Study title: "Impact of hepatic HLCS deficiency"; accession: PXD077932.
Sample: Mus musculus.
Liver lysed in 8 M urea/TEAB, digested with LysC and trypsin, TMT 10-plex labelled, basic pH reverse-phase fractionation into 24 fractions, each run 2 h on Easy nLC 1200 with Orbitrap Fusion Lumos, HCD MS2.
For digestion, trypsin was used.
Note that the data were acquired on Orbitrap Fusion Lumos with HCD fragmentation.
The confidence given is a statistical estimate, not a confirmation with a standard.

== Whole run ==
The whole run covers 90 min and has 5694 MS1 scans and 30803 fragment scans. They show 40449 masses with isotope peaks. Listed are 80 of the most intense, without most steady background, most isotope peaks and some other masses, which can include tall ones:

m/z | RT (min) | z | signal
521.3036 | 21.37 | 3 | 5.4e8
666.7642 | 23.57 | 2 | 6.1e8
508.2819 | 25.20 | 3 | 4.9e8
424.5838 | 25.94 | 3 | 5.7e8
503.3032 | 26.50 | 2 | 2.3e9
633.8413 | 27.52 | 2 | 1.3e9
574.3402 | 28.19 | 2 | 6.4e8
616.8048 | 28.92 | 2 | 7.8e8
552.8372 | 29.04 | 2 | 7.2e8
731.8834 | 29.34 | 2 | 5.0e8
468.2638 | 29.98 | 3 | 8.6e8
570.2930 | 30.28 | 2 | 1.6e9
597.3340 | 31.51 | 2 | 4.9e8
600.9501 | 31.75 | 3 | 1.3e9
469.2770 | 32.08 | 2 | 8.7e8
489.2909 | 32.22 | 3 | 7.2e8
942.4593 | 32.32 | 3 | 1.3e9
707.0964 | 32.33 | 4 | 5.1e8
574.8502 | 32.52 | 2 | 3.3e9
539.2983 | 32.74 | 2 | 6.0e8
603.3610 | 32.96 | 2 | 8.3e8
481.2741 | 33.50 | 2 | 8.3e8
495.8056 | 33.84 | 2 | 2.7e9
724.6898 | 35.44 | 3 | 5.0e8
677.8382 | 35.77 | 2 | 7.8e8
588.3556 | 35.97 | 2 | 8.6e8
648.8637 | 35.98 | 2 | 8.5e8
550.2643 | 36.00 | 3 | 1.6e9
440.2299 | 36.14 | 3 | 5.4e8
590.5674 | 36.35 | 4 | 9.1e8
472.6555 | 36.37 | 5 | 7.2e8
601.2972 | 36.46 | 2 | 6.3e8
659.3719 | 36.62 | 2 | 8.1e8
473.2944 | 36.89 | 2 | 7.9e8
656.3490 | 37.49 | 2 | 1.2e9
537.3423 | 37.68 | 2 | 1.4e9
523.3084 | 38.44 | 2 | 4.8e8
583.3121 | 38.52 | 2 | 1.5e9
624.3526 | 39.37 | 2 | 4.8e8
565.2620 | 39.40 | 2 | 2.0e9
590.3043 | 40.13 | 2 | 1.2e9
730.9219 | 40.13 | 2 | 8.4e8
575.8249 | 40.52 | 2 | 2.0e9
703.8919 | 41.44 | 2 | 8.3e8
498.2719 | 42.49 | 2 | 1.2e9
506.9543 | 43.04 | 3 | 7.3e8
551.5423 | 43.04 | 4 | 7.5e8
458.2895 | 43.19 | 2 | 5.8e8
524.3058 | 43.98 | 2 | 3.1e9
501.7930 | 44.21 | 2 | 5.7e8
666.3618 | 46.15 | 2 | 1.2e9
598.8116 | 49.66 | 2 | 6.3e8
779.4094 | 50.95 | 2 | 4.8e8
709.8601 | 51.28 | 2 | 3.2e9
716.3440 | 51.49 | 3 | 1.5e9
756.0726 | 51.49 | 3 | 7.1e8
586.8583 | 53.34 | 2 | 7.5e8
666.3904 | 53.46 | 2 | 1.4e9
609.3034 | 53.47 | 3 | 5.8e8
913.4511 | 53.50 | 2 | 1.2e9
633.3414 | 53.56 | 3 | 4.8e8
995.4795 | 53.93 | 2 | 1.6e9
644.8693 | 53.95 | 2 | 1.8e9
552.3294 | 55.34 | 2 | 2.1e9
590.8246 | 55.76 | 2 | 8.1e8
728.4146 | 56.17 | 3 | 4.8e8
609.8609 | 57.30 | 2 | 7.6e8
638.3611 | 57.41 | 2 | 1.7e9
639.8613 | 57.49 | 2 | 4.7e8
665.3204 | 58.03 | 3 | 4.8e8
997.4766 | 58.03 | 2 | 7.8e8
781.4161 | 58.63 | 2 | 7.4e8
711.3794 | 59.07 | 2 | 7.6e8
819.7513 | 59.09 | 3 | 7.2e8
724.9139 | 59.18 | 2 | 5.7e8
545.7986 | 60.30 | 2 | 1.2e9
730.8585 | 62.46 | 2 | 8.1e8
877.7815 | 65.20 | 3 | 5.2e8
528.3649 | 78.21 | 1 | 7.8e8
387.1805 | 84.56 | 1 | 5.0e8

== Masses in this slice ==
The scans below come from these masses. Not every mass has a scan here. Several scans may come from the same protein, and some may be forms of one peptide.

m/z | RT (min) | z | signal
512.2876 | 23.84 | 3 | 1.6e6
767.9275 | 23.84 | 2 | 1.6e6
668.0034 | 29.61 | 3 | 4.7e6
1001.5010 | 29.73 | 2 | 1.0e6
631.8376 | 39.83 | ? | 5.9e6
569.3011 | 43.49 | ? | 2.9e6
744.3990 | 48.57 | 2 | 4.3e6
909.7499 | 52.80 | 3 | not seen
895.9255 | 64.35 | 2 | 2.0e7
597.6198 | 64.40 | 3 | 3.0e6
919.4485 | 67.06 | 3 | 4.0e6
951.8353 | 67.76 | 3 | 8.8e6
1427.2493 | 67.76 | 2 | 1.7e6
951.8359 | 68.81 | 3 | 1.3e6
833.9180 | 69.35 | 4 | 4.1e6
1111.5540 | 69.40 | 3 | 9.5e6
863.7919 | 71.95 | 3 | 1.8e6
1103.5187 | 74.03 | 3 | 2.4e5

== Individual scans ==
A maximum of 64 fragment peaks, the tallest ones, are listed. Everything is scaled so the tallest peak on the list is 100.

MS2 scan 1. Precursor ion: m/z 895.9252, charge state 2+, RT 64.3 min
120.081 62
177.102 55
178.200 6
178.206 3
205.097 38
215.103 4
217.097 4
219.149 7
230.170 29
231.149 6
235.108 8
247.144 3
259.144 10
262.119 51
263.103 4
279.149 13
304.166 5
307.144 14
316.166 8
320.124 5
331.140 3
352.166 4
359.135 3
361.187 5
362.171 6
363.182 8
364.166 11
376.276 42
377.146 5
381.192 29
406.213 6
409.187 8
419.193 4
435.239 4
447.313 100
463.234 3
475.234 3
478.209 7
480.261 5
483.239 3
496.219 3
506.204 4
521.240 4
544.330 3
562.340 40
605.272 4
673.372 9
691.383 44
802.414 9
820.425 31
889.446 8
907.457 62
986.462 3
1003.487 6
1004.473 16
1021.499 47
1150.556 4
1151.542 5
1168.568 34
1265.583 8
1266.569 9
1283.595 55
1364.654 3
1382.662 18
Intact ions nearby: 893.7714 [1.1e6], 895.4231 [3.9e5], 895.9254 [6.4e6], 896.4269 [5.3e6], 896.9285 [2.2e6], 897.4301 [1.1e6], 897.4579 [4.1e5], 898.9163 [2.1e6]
Fragment ions:
376.276,y1
447.313,y2
562.340,y3
691.383,y4
820.425,y5
907.457,y6
1021.499,y7
1168.568,y8
1283.595,y9
1382.662,y10
205.097,b2
262.119,b3
409.187,b4
544.330,y3-H2O
673.372,y4-H2O
802.414,y5-H2O
889.446,y6-H2O
1003.487,y7-H2O
1004.473,y7-NH3
1150.556,y8-H2O
1151.542,y8-NH3
1265.583,y9-H2O
1266.569,y9-NH3
1364.654,y10-H2O
605.272,b6-H2O
177.102,a2
381.192,a4
215.103,int VD
219.149,int FV-CO
235.108,int DF-CO
247.144,int FV
263.103,int DF
304.166,int GFV
352.166,int FGF
362.171,int FVD
377.146,int DFN
419.193,int GFVD
120.081,imm F
230.170,cleaved tag
Call: GFGFVDFNSEEDAK(+229.16) (confidence 0.99)

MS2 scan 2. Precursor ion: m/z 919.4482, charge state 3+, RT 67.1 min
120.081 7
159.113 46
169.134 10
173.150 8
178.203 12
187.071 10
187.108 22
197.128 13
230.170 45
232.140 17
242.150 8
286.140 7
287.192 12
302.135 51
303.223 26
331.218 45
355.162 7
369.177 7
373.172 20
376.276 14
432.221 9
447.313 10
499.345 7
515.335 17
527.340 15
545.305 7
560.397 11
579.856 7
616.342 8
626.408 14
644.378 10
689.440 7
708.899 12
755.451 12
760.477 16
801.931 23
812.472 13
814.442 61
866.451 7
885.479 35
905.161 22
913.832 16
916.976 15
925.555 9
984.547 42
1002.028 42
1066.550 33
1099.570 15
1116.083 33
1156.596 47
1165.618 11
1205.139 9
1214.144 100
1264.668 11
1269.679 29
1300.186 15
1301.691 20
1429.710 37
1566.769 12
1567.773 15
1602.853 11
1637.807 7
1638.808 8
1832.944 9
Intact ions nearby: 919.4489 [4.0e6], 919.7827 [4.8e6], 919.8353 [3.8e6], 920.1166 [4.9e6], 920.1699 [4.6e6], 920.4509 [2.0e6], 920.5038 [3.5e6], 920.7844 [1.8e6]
Fragment ions:
232.140,y2
432.221,y4
545.305,y5
616.342,y6
814.442,y8
885.479,y9
984.547,y10
1099.570,y11
1156.596,y12
1269.679,y13
1429.710,y14
1566.769,y15
1637.807,y16
187.108,b2
302.135,b3
373.172,b4
355.162,b4-H2O
159.113,a2
286.140,int VDA
120.081,imm F
1567.773,y15 13C
1638.808,y16 13C
Call: SVDALQATFADAHC(+57.02)LGDVAPTALAEGR (confidence 0.99)

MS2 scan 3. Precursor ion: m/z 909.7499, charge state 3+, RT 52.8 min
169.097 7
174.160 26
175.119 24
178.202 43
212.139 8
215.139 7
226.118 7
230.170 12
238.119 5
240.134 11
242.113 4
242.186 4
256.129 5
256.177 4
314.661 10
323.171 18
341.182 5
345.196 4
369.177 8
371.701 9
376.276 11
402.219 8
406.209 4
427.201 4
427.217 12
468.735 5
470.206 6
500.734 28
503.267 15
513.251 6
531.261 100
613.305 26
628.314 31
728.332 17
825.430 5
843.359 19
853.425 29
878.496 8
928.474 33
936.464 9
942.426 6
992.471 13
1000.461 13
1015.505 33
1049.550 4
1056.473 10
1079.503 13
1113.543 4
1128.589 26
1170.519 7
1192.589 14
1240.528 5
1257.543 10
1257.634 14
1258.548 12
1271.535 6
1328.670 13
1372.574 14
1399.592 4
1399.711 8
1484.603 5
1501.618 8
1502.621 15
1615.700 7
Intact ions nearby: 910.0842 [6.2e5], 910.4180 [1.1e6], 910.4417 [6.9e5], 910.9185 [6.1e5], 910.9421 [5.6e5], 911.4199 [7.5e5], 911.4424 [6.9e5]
Fragment ions:
175.119,y1
427.201,y3
613.305,y5
728.332,y6
843.359,y7
942.426,y8
1056.473,y9
1170.519,y10
1257.543,y11
1372.574,y12
1501.618,y13
345.196,b1
402.219,b2
531.261,b3
628.314,b4
853.425,b6
1000.461,b7
1113.543,b8
1240.528,y11-NH3
513.251,b3-H2O
936.464,b7-CH4SO
1049.550,b8-CH4SO
503.267,a3
825.430,a6
226.118,int PQ
323.171,int PPQ
470.206,int PPQM(+15.99)
230.170,cleaved tag
1258.548,y11 13C
1502.621,y13 13C
Call: (+229.16)-DGEPPQM(+15.99)LLEDSNNVDDSVHDR (confidence 0.99)

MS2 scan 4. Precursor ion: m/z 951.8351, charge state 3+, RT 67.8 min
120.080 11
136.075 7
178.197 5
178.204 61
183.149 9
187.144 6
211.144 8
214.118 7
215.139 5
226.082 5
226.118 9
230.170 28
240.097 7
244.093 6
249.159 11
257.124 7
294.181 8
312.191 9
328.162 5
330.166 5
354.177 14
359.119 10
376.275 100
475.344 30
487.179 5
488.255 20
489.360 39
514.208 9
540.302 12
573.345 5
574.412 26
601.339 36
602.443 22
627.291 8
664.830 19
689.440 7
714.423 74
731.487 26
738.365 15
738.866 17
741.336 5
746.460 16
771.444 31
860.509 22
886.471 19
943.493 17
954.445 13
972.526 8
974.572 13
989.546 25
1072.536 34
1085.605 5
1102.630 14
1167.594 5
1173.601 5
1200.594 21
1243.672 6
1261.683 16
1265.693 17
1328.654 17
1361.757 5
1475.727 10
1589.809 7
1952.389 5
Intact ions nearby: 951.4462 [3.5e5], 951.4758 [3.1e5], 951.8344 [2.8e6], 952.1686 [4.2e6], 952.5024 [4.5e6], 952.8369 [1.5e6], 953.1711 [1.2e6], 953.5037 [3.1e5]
Fragment ions:
376.275,y1
475.344,y2
574.412,y3
689.440,y4
746.460,y5
860.509,y6
989.546,y7
1102.630,y8
1265.693,y9
488.255,b2
601.339,b3
714.423,b4
771.444,b5
886.471,b6
943.493,b7
1072.536,b8
1200.594,b9
1328.654,b10
1475.727,b11
972.526,y7-NH3
1085.605,y8-NH3
1361.757,y10-NH3
573.345,a3
226.082,int EN-H2O
244.093,int EN
257.124,int QQ
359.119,int GN(+0.98)GE
120.080,imm F
136.075,imm Y
230.170,cleaved tag
Call: (+229.16)-EEIIGN(+0.98)GEQQFIYIENGDVVK(+229.16) (confidence 0.99)

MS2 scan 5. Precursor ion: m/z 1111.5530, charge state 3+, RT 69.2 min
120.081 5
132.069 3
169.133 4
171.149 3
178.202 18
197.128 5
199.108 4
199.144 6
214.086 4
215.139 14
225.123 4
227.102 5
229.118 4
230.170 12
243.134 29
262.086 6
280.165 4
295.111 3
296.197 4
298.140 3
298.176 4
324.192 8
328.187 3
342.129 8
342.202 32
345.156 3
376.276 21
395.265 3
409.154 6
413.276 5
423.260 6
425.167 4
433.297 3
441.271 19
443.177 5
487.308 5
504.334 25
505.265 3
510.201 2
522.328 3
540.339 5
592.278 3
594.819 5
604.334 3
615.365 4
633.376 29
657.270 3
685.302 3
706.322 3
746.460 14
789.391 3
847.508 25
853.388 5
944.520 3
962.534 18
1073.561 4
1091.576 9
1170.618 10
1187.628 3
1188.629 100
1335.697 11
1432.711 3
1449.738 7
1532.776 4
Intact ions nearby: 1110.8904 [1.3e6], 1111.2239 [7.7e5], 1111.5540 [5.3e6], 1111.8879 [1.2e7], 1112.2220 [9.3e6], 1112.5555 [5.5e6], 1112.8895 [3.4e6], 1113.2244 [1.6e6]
Fragment ions:
376.276,y1
504.334,y2
633.376,y3
746.460,y4
847.508,y5
1188.629,y8
594.819,y8²⁺
1335.697,y9
1449.738,y10
243.134,b2
342.202,b3
441.271,b4
540.339,b5
487.308,y2-NH3
615.365,y3-H2O
1170.618,y8-H2O
1432.711,y10-NH3
1532.776,y11-CH4SO
225.123,b2-H2O
324.192,b3-H2O
423.260,b4-H2O
522.328,b5-H2O
215.139,a2
413.276,a4
169.133,int PV-CO
171.149,int VV-CO
197.128,int PV
199.108,int PE-CO
199.144,int VV
227.102,int PE
262.086,int M(+15.99)N
280.165,int PVT-H2O
295.111,int FM(+15.99)
298.176,int PVT
342.129,int PED
409.154,int FM(+15.99)N
443.177,int PEDT
510.201,int TFM(+15.99)N
592.278,int PVTFM(+15.99)
685.302,int PEDTLE
706.322,int PVTFM(+15.99)N
120.081,imm F
230.170,cleaved tag
Call: ELVVVYGTTENSPVTFM(+15.99)NFPEDTLEQK(+229.16) (confidence 0.95)

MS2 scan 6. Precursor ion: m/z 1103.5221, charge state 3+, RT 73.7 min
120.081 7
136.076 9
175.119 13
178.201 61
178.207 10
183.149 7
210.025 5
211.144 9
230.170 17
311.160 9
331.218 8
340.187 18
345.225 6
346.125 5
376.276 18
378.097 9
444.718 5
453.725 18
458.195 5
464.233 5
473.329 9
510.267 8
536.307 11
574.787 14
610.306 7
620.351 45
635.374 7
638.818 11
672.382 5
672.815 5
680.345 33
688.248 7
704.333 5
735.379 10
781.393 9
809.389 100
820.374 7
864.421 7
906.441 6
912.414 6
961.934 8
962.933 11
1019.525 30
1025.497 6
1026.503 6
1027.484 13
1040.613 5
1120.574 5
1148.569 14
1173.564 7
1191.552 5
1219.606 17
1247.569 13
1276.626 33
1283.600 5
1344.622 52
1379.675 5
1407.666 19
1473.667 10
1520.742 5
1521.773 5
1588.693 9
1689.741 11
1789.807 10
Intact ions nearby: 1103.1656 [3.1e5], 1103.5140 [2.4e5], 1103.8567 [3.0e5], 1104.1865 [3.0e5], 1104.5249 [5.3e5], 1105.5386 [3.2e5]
Fragment ions:
175.119,y1
345.225,y3
620.351,y6
735.379,y7
864.421,y8
1027.484,y9
1247.569,y11
1344.622,y12
672.815,y12²⁺
1473.667,y13
1588.693,y14
1689.741,y15
331.218,b1
680.345,b4
809.389,b5
906.441,b6
1019.525,b7
1148.569,b8
1219.606,b9
1276.626,b10
1407.666,b11
1520.742,b12
781.393,a5
1120.574,a8
1379.675,a11
183.149,int PL-CO
211.144,int PL
340.187,int EPL
346.125,int TDE
120.081,imm F
136.076,imm Y
230.170,cleaved tag
Call: (+229.16)-TFSDEPLEAGMIVTDEPGYYEDGAFGIR (confidence 0.99)

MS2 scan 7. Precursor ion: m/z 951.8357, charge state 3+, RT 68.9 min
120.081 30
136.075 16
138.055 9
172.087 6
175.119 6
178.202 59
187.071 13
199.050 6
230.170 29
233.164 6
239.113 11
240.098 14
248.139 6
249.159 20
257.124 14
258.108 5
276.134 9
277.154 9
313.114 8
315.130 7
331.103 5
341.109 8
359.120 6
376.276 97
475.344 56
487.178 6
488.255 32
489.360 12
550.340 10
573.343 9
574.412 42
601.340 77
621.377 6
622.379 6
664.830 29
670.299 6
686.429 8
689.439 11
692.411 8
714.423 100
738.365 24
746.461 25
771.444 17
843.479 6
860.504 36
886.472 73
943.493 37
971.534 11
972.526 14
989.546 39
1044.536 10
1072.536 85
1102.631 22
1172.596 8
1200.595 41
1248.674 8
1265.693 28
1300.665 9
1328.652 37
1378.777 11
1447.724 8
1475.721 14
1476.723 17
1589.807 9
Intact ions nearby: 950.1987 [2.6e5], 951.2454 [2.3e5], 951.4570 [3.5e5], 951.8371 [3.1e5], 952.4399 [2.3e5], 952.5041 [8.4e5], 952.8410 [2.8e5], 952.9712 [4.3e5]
Same precursor as scan 4. Recurring here: scan 4's y2, y3, y4, y5, y6, y7, y8 and y9.
Fragment ions:
376.276,y1
475.344,y2
574.412,y3
689.439,y4
746.461,y5
860.504,y6
989.546,y7
1102.631,y8
1265.693,y9
1378.777,y10
488.255,b2
601.340,b3
714.423,b4
771.444,b5
886.472,b6
943.493,b7
1072.536,b8
1200.595,b9
1328.652,b10
1475.721,b11
843.479,y6-NH3
971.534,y7-H2O
972.526,y7-NH3
1248.674,y9-NH3
573.343,a3
686.429,a4
1044.536,a8
1172.596,a9
1300.665,a10
1447.724,a11
187.071,int GE
240.098,int EQ-H2O
248.139,int QF-CO
249.159,int IY-CO
257.124,int QQ
258.108,int EQ
276.134,int QF
277.154,int IY
315.130,int GEQ
359.120,int GN(+0.98)GE
120.081,imm F
136.075,imm Y
230.170,cleaved tag
1476.723,b11 13C
Call: (+229.16)-EEIIGN(+0.98)GEQQFIYIENGDVVK(+229.16) (confidence 0.99)

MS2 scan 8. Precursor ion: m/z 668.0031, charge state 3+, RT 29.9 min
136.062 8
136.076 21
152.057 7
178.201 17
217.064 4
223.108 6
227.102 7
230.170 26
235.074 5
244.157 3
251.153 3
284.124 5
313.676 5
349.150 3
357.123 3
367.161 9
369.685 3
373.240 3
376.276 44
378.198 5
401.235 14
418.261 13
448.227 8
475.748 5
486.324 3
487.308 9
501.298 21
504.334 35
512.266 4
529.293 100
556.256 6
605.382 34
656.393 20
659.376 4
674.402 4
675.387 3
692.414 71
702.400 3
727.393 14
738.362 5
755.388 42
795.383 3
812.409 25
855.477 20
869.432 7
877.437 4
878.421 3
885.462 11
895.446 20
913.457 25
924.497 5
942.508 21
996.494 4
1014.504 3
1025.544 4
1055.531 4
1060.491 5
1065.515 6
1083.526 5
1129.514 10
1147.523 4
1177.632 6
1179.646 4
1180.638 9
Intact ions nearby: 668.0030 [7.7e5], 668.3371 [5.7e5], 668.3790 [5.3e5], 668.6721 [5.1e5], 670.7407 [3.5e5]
Fragment ions:
376.276,y1
504.334,y2
605.382,y3
692.414,y4
855.477,y5
942.508,y6
401.235,b2
529.293,b3
755.388,b5
812.409,b6
913.457,b7
1060.491,b8
1147.523,b9
486.324,y2-H2O
487.308,y2-NH3
244.157,y2-NH3²⁺
674.402,y4-H2O
675.387,y4-NH3
924.497,y6-H2O
1025.544,y7-CH4SO
512.266,b3-NH3
738.362,b5-NH3
795.383,b6-NH3
895.446,b7-H2O
996.494,b8-CH4SO
1083.526,b9-CH4SO
1129.514,b9-H2O
373.240,a2
501.298,a3
727.393,a5
885.462,a7
217.064,int M(+15.99)S-H2O
227.102,int PE
235.074,int M(+15.99)S
284.124,int PEG
136.076,imm Y
230.170,cleaved tag
Call: (+229.16)-GNQPEGTM(+15.99)SYSTQK(+229.16) (confidence 0.99)

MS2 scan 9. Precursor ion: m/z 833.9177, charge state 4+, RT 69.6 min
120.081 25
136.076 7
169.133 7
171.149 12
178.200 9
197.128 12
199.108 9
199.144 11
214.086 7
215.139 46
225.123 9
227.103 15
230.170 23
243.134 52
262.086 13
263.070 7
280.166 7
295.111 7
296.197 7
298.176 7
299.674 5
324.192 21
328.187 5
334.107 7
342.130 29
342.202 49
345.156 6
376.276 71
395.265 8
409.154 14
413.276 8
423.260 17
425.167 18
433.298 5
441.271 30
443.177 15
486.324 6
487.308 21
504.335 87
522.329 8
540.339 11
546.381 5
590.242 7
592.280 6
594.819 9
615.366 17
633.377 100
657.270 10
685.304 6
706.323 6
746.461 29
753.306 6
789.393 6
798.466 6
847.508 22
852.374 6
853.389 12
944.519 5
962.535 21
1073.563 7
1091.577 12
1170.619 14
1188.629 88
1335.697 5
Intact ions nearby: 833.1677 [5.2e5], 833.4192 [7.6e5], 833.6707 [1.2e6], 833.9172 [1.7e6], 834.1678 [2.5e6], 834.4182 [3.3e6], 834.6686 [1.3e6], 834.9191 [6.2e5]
Same neutral mass as scan 5, in a different charge state and at about the same time. Recurring here: that scan's y1, y2, y3, y4, y5, y8, y8²⁺ and y9.
Fragment ions:
376.276,y1
504.335,y2
633.377,y3
746.461,y4
847.508,y5
1188.629,y8
594.819,y8²⁺
1335.697,y9
243.134,b2
342.202,b3
441.271,b4
540.339,b5
486.324,y2-H2O
487.308,y2-NH3
615.366,y3-H2O
1170.619,y8-H2O
225.123,b2-H2O
324.192,b3-H2O
423.260,b4-H2O
522.329,b5-H2O
215.139,a2
413.276,a4
169.133,int PV-CO
171.149,int VV-CO
197.128,int PV
199.108,int PE-CO
199.144,int VV
227.103,int PE
262.086,int M(+15.99)N
280.166,int PVT-H2O
295.111,int FM(+15.99)
298.176,int PVT
342.130,int PED
409.154,int FM(+15.99)N
443.177,int PEDT
592.280,int PVTFM(+15.99)
685.304,int PEDTLE
706.323,int PVTFM(+15.99)N
120.081,imm F
136.076,imm Y
230.170,cleaved tag
Call: ELVVVYGTTENSPVTFM(+15.99)NFPEDTLEQK(+229.16) (confidence 0.95)

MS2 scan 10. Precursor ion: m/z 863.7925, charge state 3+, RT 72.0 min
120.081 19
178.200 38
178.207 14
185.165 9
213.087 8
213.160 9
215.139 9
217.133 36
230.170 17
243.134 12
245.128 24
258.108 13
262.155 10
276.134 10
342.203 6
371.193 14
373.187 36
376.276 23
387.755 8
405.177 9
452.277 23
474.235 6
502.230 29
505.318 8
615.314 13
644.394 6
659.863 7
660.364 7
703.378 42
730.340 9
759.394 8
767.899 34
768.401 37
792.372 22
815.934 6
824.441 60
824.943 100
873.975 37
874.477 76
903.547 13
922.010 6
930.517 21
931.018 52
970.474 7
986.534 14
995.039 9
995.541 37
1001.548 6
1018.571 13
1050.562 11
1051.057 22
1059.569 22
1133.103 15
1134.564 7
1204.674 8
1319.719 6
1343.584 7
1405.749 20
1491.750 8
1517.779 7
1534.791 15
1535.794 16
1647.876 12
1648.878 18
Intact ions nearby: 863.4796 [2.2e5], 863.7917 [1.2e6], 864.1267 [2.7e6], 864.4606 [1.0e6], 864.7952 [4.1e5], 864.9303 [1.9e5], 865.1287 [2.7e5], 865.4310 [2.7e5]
Fragment ions:
376.276,y1
505.318,y2
387.755,y4²⁺
903.547,y5
452.277,y5²⁺
1018.571,y6
1204.674,y8
659.863,y9²⁺
1405.749,y10
703.378,y10²⁺
1534.791,y11
767.899,y11²⁺
1647.876,y12
824.441,y12²⁺
873.975,y13²⁺
930.517,y14²⁺
995.039,y15²⁺
730.340,b6
644.394,y3-NH3
1001.548,y6-NH3
815.934,y12-NH3²⁺
922.010,y14-NH3²⁺
986.534,y15-NH3²⁺
1050.562,y16-NH3²⁺
342.203,int ELV
371.193,int QEL
373.187,int PFQ
405.177,int FQE
502.230,int PFQE
615.314,int PFQEL
120.081,imm F
230.170,cleaved tag
660.364,y9²⁺ 13C
768.401,y11²⁺ 13C
824.943,y12²⁺ 13C
874.477,y13²⁺ 13C
1051.057,y16-NH3²⁺ 13C
1535.794,y11 13C
1648.878,y12 13C
Call: LDPFQELVLESNSVDELREK(+229.16) (confidence 0.99)

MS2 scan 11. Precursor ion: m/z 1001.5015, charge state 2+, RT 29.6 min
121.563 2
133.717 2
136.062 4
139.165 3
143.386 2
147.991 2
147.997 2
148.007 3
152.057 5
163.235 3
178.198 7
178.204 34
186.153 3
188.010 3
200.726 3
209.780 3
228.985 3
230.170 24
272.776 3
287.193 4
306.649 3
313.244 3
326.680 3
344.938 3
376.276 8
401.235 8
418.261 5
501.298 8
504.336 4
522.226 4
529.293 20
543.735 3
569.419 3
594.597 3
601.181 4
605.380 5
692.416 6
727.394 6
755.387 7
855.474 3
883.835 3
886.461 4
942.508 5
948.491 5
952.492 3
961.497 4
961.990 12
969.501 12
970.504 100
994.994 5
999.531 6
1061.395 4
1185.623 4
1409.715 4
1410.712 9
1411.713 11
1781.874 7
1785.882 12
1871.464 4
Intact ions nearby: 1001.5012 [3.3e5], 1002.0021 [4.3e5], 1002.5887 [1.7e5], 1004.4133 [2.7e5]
The same neutral mass as scan 8, at another charge and at about the same time. Recurring here: that scan's b3, b5, y1, y2, y3, y4, y5 and y6.
Fragment ions:
376.276,y1
504.336,y2
605.380,y3
692.416,y4
855.474,y5
942.508,y6
287.193,b1
401.235,b2
529.293,b3
755.387,b5
1409.715,y11-CH4SO
501.298,a3
727.394,a5
969.501,prec-CH4SO²⁺
230.170,cleaved tag
Call: (+229.16)-GNQPEGTM(+15.99)SYSTQK(+229.16) (confidence 0.99)

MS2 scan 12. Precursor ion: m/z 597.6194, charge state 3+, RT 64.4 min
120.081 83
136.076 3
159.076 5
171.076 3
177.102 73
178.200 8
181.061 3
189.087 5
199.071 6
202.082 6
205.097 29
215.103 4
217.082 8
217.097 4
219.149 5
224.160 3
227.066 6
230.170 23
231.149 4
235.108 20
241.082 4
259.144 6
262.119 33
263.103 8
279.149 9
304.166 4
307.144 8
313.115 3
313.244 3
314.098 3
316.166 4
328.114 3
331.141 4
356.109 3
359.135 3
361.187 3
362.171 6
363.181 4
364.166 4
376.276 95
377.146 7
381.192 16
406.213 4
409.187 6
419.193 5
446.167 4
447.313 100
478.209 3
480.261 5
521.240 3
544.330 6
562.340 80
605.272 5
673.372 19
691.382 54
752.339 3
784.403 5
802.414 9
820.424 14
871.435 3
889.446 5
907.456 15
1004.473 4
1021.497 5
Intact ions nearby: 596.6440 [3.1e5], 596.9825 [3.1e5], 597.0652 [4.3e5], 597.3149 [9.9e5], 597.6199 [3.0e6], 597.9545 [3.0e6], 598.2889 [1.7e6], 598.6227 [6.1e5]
The same neutral mass as scan 1, in a different charge state and at about the same time. Shared peaks include that scan's b4, y1, y2, y3, y4, y5, y6 and y7.
Fragment ions:
376.276,y1
447.313,y2
224.160,y2²⁺
562.340,y3
691.382,y4
820.424,y5
907.456,y6
1021.497,y7
205.097,b2
262.119,b3
409.187,b4
544.330,y3-H2O
673.372,y4-H2O
802.414,y5-H2O
889.446,y6-H2O
1004.473,y7-NH3
605.272,b6-H2O
752.339,b7-H2O
177.102,a2
381.192,a4
189.087,int SE-CO
199.071,int SE-H2O
202.082,int NS
215.103,int VD
217.082,int SE
235.108,int DF-CO
263.103,int DF
304.166,int GFV
362.171,int FVD
377.146,int DFN
419.193,int GFVD
120.081,imm F
230.170,cleaved tag
Call: GFGFVDFNSEEDAK(+229.16) (confidence 0.99)

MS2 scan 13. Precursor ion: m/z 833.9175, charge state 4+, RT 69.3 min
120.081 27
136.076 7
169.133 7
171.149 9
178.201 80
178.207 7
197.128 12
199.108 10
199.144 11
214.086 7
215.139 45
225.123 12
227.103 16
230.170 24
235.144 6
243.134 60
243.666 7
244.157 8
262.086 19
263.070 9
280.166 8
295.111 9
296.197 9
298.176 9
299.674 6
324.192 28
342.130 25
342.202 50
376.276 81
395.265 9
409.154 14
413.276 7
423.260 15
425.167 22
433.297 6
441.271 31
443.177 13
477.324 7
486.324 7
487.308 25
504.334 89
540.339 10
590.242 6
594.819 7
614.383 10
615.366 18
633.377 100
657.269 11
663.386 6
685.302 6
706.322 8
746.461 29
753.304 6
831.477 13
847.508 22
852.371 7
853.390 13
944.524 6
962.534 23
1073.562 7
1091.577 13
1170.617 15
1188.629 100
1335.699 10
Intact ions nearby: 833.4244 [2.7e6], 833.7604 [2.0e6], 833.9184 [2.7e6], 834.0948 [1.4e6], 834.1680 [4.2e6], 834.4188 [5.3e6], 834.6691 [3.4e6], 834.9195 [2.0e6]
The same precursor as scan 9 and at about the same time. Shared peaks include that scan's y1, y2, y3, y4, y5, y8, y8²⁺ and y9.
Fragment ions:
376.276,y1
504.334,y2
633.377,y3
746.461,y4
847.508,y5
1188.629,y8
594.819,y8²⁺
1335.699,y9
243.134,b2
342.202,b3
441.271,b4
540.339,b5
486.324,y2-H2O
487.308,y2-NH3
244.157,y2-NH3²⁺
615.366,y3-H2O
1170.617,y8-H2O
225.123,b2-H2O
324.192,b3-H2O
423.260,b4-H2O
215.139,a2
413.276,a4
169.133,int PV-CO
171.149,int VV-CO
197.128,int PV
199.108,int PE-CO
199.144,int VV
227.103,int PE
262.086,int M(+15.99)N
280.166,int PVT-H2O
295.111,int FM(+15.99)
298.176,int PVT
342.130,int PED
409.154,int FM(+15.99)N
443.177,int PEDT
685.302,int PEDTLE
706.322,int PVTFM(+15.99)N
120.081,imm F
136.076,imm Y
230.170,cleaved tag
Call: ELVVVYGTTENSPVTFM(+15.99)NFPEDTLEQK(+229.16) (confidence 0.95)

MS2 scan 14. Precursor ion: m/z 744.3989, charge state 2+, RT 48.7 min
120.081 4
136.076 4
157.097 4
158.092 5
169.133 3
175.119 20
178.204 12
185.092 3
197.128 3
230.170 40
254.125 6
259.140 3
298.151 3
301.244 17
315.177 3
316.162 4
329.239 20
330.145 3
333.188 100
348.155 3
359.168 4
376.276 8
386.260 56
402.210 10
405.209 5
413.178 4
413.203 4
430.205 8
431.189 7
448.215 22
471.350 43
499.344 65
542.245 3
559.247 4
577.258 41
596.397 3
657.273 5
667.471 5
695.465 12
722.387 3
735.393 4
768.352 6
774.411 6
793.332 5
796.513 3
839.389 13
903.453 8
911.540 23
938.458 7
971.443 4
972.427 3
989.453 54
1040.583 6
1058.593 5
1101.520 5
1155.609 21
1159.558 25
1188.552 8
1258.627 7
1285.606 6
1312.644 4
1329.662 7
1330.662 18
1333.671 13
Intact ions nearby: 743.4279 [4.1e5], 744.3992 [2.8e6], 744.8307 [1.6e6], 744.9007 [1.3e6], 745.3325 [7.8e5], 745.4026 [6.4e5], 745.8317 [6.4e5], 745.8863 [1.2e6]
Fragment ions:
175.119,y1
333.188,y3
448.215,y4
577.258,y5
793.332,y7
989.453,y9
1159.558,y11
329.239,b1
386.260,b2
499.344,b3
596.397,b4
695.465,b5
796.513,b6
911.540,b7
1040.583,b8
1155.609,b9
158.092,y1-NH3
259.140,y2-NH3
315.177,y3-H2O
316.162,y3-NH3
430.205,y4-H2O
431.189,y4-NH3
559.247,y5-H2O
971.443,y9-H2O
972.427,y9-NH3
301.244,a1
471.350,a3
667.471,a5
735.393,prec-H2O²⁺
169.133,int PV-CO
197.128,int PV
413.203,int PVTD
542.245,int PVTDE
657.273,int PVTDEN(+0.98)
230.170,cleaved tag
Call: (+229.16)-VGIPVTDEN(+0.98)GTR (confidence 0.99)

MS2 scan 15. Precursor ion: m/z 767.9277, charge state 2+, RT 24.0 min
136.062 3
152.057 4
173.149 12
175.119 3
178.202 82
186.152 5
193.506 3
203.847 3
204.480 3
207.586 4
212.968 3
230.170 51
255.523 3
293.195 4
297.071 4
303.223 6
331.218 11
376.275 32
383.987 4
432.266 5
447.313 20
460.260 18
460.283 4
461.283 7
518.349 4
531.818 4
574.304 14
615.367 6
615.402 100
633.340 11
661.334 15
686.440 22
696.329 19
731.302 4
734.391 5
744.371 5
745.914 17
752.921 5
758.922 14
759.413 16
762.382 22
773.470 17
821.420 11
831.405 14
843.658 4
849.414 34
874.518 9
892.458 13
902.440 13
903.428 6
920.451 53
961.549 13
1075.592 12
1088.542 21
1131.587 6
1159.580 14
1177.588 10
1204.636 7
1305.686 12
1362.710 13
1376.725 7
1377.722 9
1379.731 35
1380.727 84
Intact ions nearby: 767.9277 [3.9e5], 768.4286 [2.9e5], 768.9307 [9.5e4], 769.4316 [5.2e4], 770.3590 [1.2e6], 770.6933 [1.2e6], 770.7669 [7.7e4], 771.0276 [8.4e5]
Fragment ions:
376.275,y1
447.313,y2
518.349,y3
615.402,y4
686.440,y5
773.470,y6
874.518,y7
961.549,y8
1075.592,y9
1204.636,y10
331.218,b1
460.260,b2
574.304,b3
661.334,b4
762.382,b5
849.414,b6
920.451,b7
1088.542,b9
1159.580,b10
744.371,b5-H2O
831.405,b6-H2O
902.440,b7-H2O
903.428,b7-NH3
303.223,a1
432.266,a2
633.340,a4
734.391,a5
821.420,a6
892.458,a7
1131.587,a10
758.922,prec-H2O²⁺
759.413,prec-NH3²⁺
230.170,cleaved tag
Call: (+229.16)-TENSTSAPAAK(+229.16) (confidence 0.99)

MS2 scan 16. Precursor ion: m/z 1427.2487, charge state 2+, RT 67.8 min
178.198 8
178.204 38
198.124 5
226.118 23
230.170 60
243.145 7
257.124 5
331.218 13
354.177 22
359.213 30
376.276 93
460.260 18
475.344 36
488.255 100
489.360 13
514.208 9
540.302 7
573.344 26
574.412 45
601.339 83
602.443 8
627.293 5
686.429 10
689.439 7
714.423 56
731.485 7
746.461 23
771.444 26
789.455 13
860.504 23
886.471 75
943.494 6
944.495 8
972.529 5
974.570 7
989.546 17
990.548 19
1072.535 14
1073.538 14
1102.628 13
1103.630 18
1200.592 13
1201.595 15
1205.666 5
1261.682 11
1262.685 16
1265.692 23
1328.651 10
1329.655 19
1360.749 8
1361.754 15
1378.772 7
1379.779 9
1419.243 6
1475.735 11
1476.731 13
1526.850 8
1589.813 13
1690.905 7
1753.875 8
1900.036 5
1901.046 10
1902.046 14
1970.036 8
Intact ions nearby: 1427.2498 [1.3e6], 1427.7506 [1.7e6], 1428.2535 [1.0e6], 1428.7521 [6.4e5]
The same neutral mass as scan 4, at another charge and at about the same time. Shared peaks include scan 4's y2, y3, y4, y5, y6, y7, y8 and y9.
Fragment ions:
376.276,y1
475.344,y2
574.412,y3
689.439,y4
746.461,y5
860.504,y6
989.546,y7
1102.628,y8
1265.692,y9
1378.772,y10
359.213,b1
488.255,b2
601.339,b3
714.423,b4
771.444,b5
886.471,b6
943.494,b7
1072.535,b8
1200.592,b9
1328.651,b10
1361.754,y10-NH3
331.218,a1
460.260,a2
573.344,a3
686.429,a4
257.124,int QQ
230.170,cleaved tag
990.548,y7 13C
1073.538,b8 13C
1201.595,b9 13C
1379.779,y10 13C
Call: (+229.16)-EEIIGN(+0.98)GEQQFIYIENGDVVK(+229.16) (confidence 0.99)

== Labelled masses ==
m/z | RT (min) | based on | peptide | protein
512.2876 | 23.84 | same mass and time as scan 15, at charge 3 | (+229.16)-TENSTSAPAAK(+229.16) | H1-0
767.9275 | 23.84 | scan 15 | (+229.16)-TENSTSAPAAK(+229.16) | H1-0
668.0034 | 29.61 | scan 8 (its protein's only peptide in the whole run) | (+229.16)-GNQPEGTM(+15.99)SYSTQK(+229.16) | Dtx3l (rests on one peptide)
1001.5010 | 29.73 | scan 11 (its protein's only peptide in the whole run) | (+229.16)-GNQPEGTM(+15.99)SYSTQK(+229.16) | Dtx3l (rests on one peptide)
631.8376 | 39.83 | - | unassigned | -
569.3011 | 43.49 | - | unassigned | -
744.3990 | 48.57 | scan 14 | (+229.16)-VGIPVTDEN(+0.98)GTR | Sfxn1
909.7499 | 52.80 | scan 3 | (+229.16)-DGEPPQM(+15.99)LLEDSNNVDDSVHDR | Usp47
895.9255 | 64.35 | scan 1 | GFGFVDFNSEEDAK(+229.16) | Ncl
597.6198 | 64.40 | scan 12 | GFGFVDFNSEEDAK(+229.16) | Ncl
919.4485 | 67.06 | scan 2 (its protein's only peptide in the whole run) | SVDALQATFADAHC(+57.02)LGDVAPTALAEGR | Plin5 (rests on one peptide)
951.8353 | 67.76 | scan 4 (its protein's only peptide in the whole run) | (+229.16)-EEIIGN(+0.98)GEQQFIYIENGDVVK(+229.16) | Lactb2 (rests on one peptide)
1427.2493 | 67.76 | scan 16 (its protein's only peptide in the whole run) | (+229.16)-EEIIGN(+0.98)GEQQFIYIENGDVVK(+229.16) | Lactb2 (rests on one peptide)
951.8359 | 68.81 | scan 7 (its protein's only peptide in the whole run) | (+229.16)-EEIIGN(+0.98)GEQQFIYIENGDVVK(+229.16) | Lactb2 (rests on one peptide)
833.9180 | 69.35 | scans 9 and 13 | ELVVVYGTTENSPVTFM(+15.99)NFPEDTLEQK(+229.16) | Acsf2
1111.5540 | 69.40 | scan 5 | ELVVVYGTTENSPVTFM(+15.99)NFPEDTLEQK(+229.16) | Acsf2
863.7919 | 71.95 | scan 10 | LDPFQELVLESNSVDELREK(+229.16) | Usp47
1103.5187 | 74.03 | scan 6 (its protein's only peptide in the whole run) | (+229.16)-TFSDEPLEAGMIVTDEPGYYEDGAFGIR | Xpnpep1 (rests on one peptide)

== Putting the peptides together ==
- Scans 3 and 10: 2 peptides of Ubiquitin carboxyl-terminal hydrolase 47 (Usp47, Q8BY87). These scans cover residues 131-152 and 1240-1259 of its 1376 residues.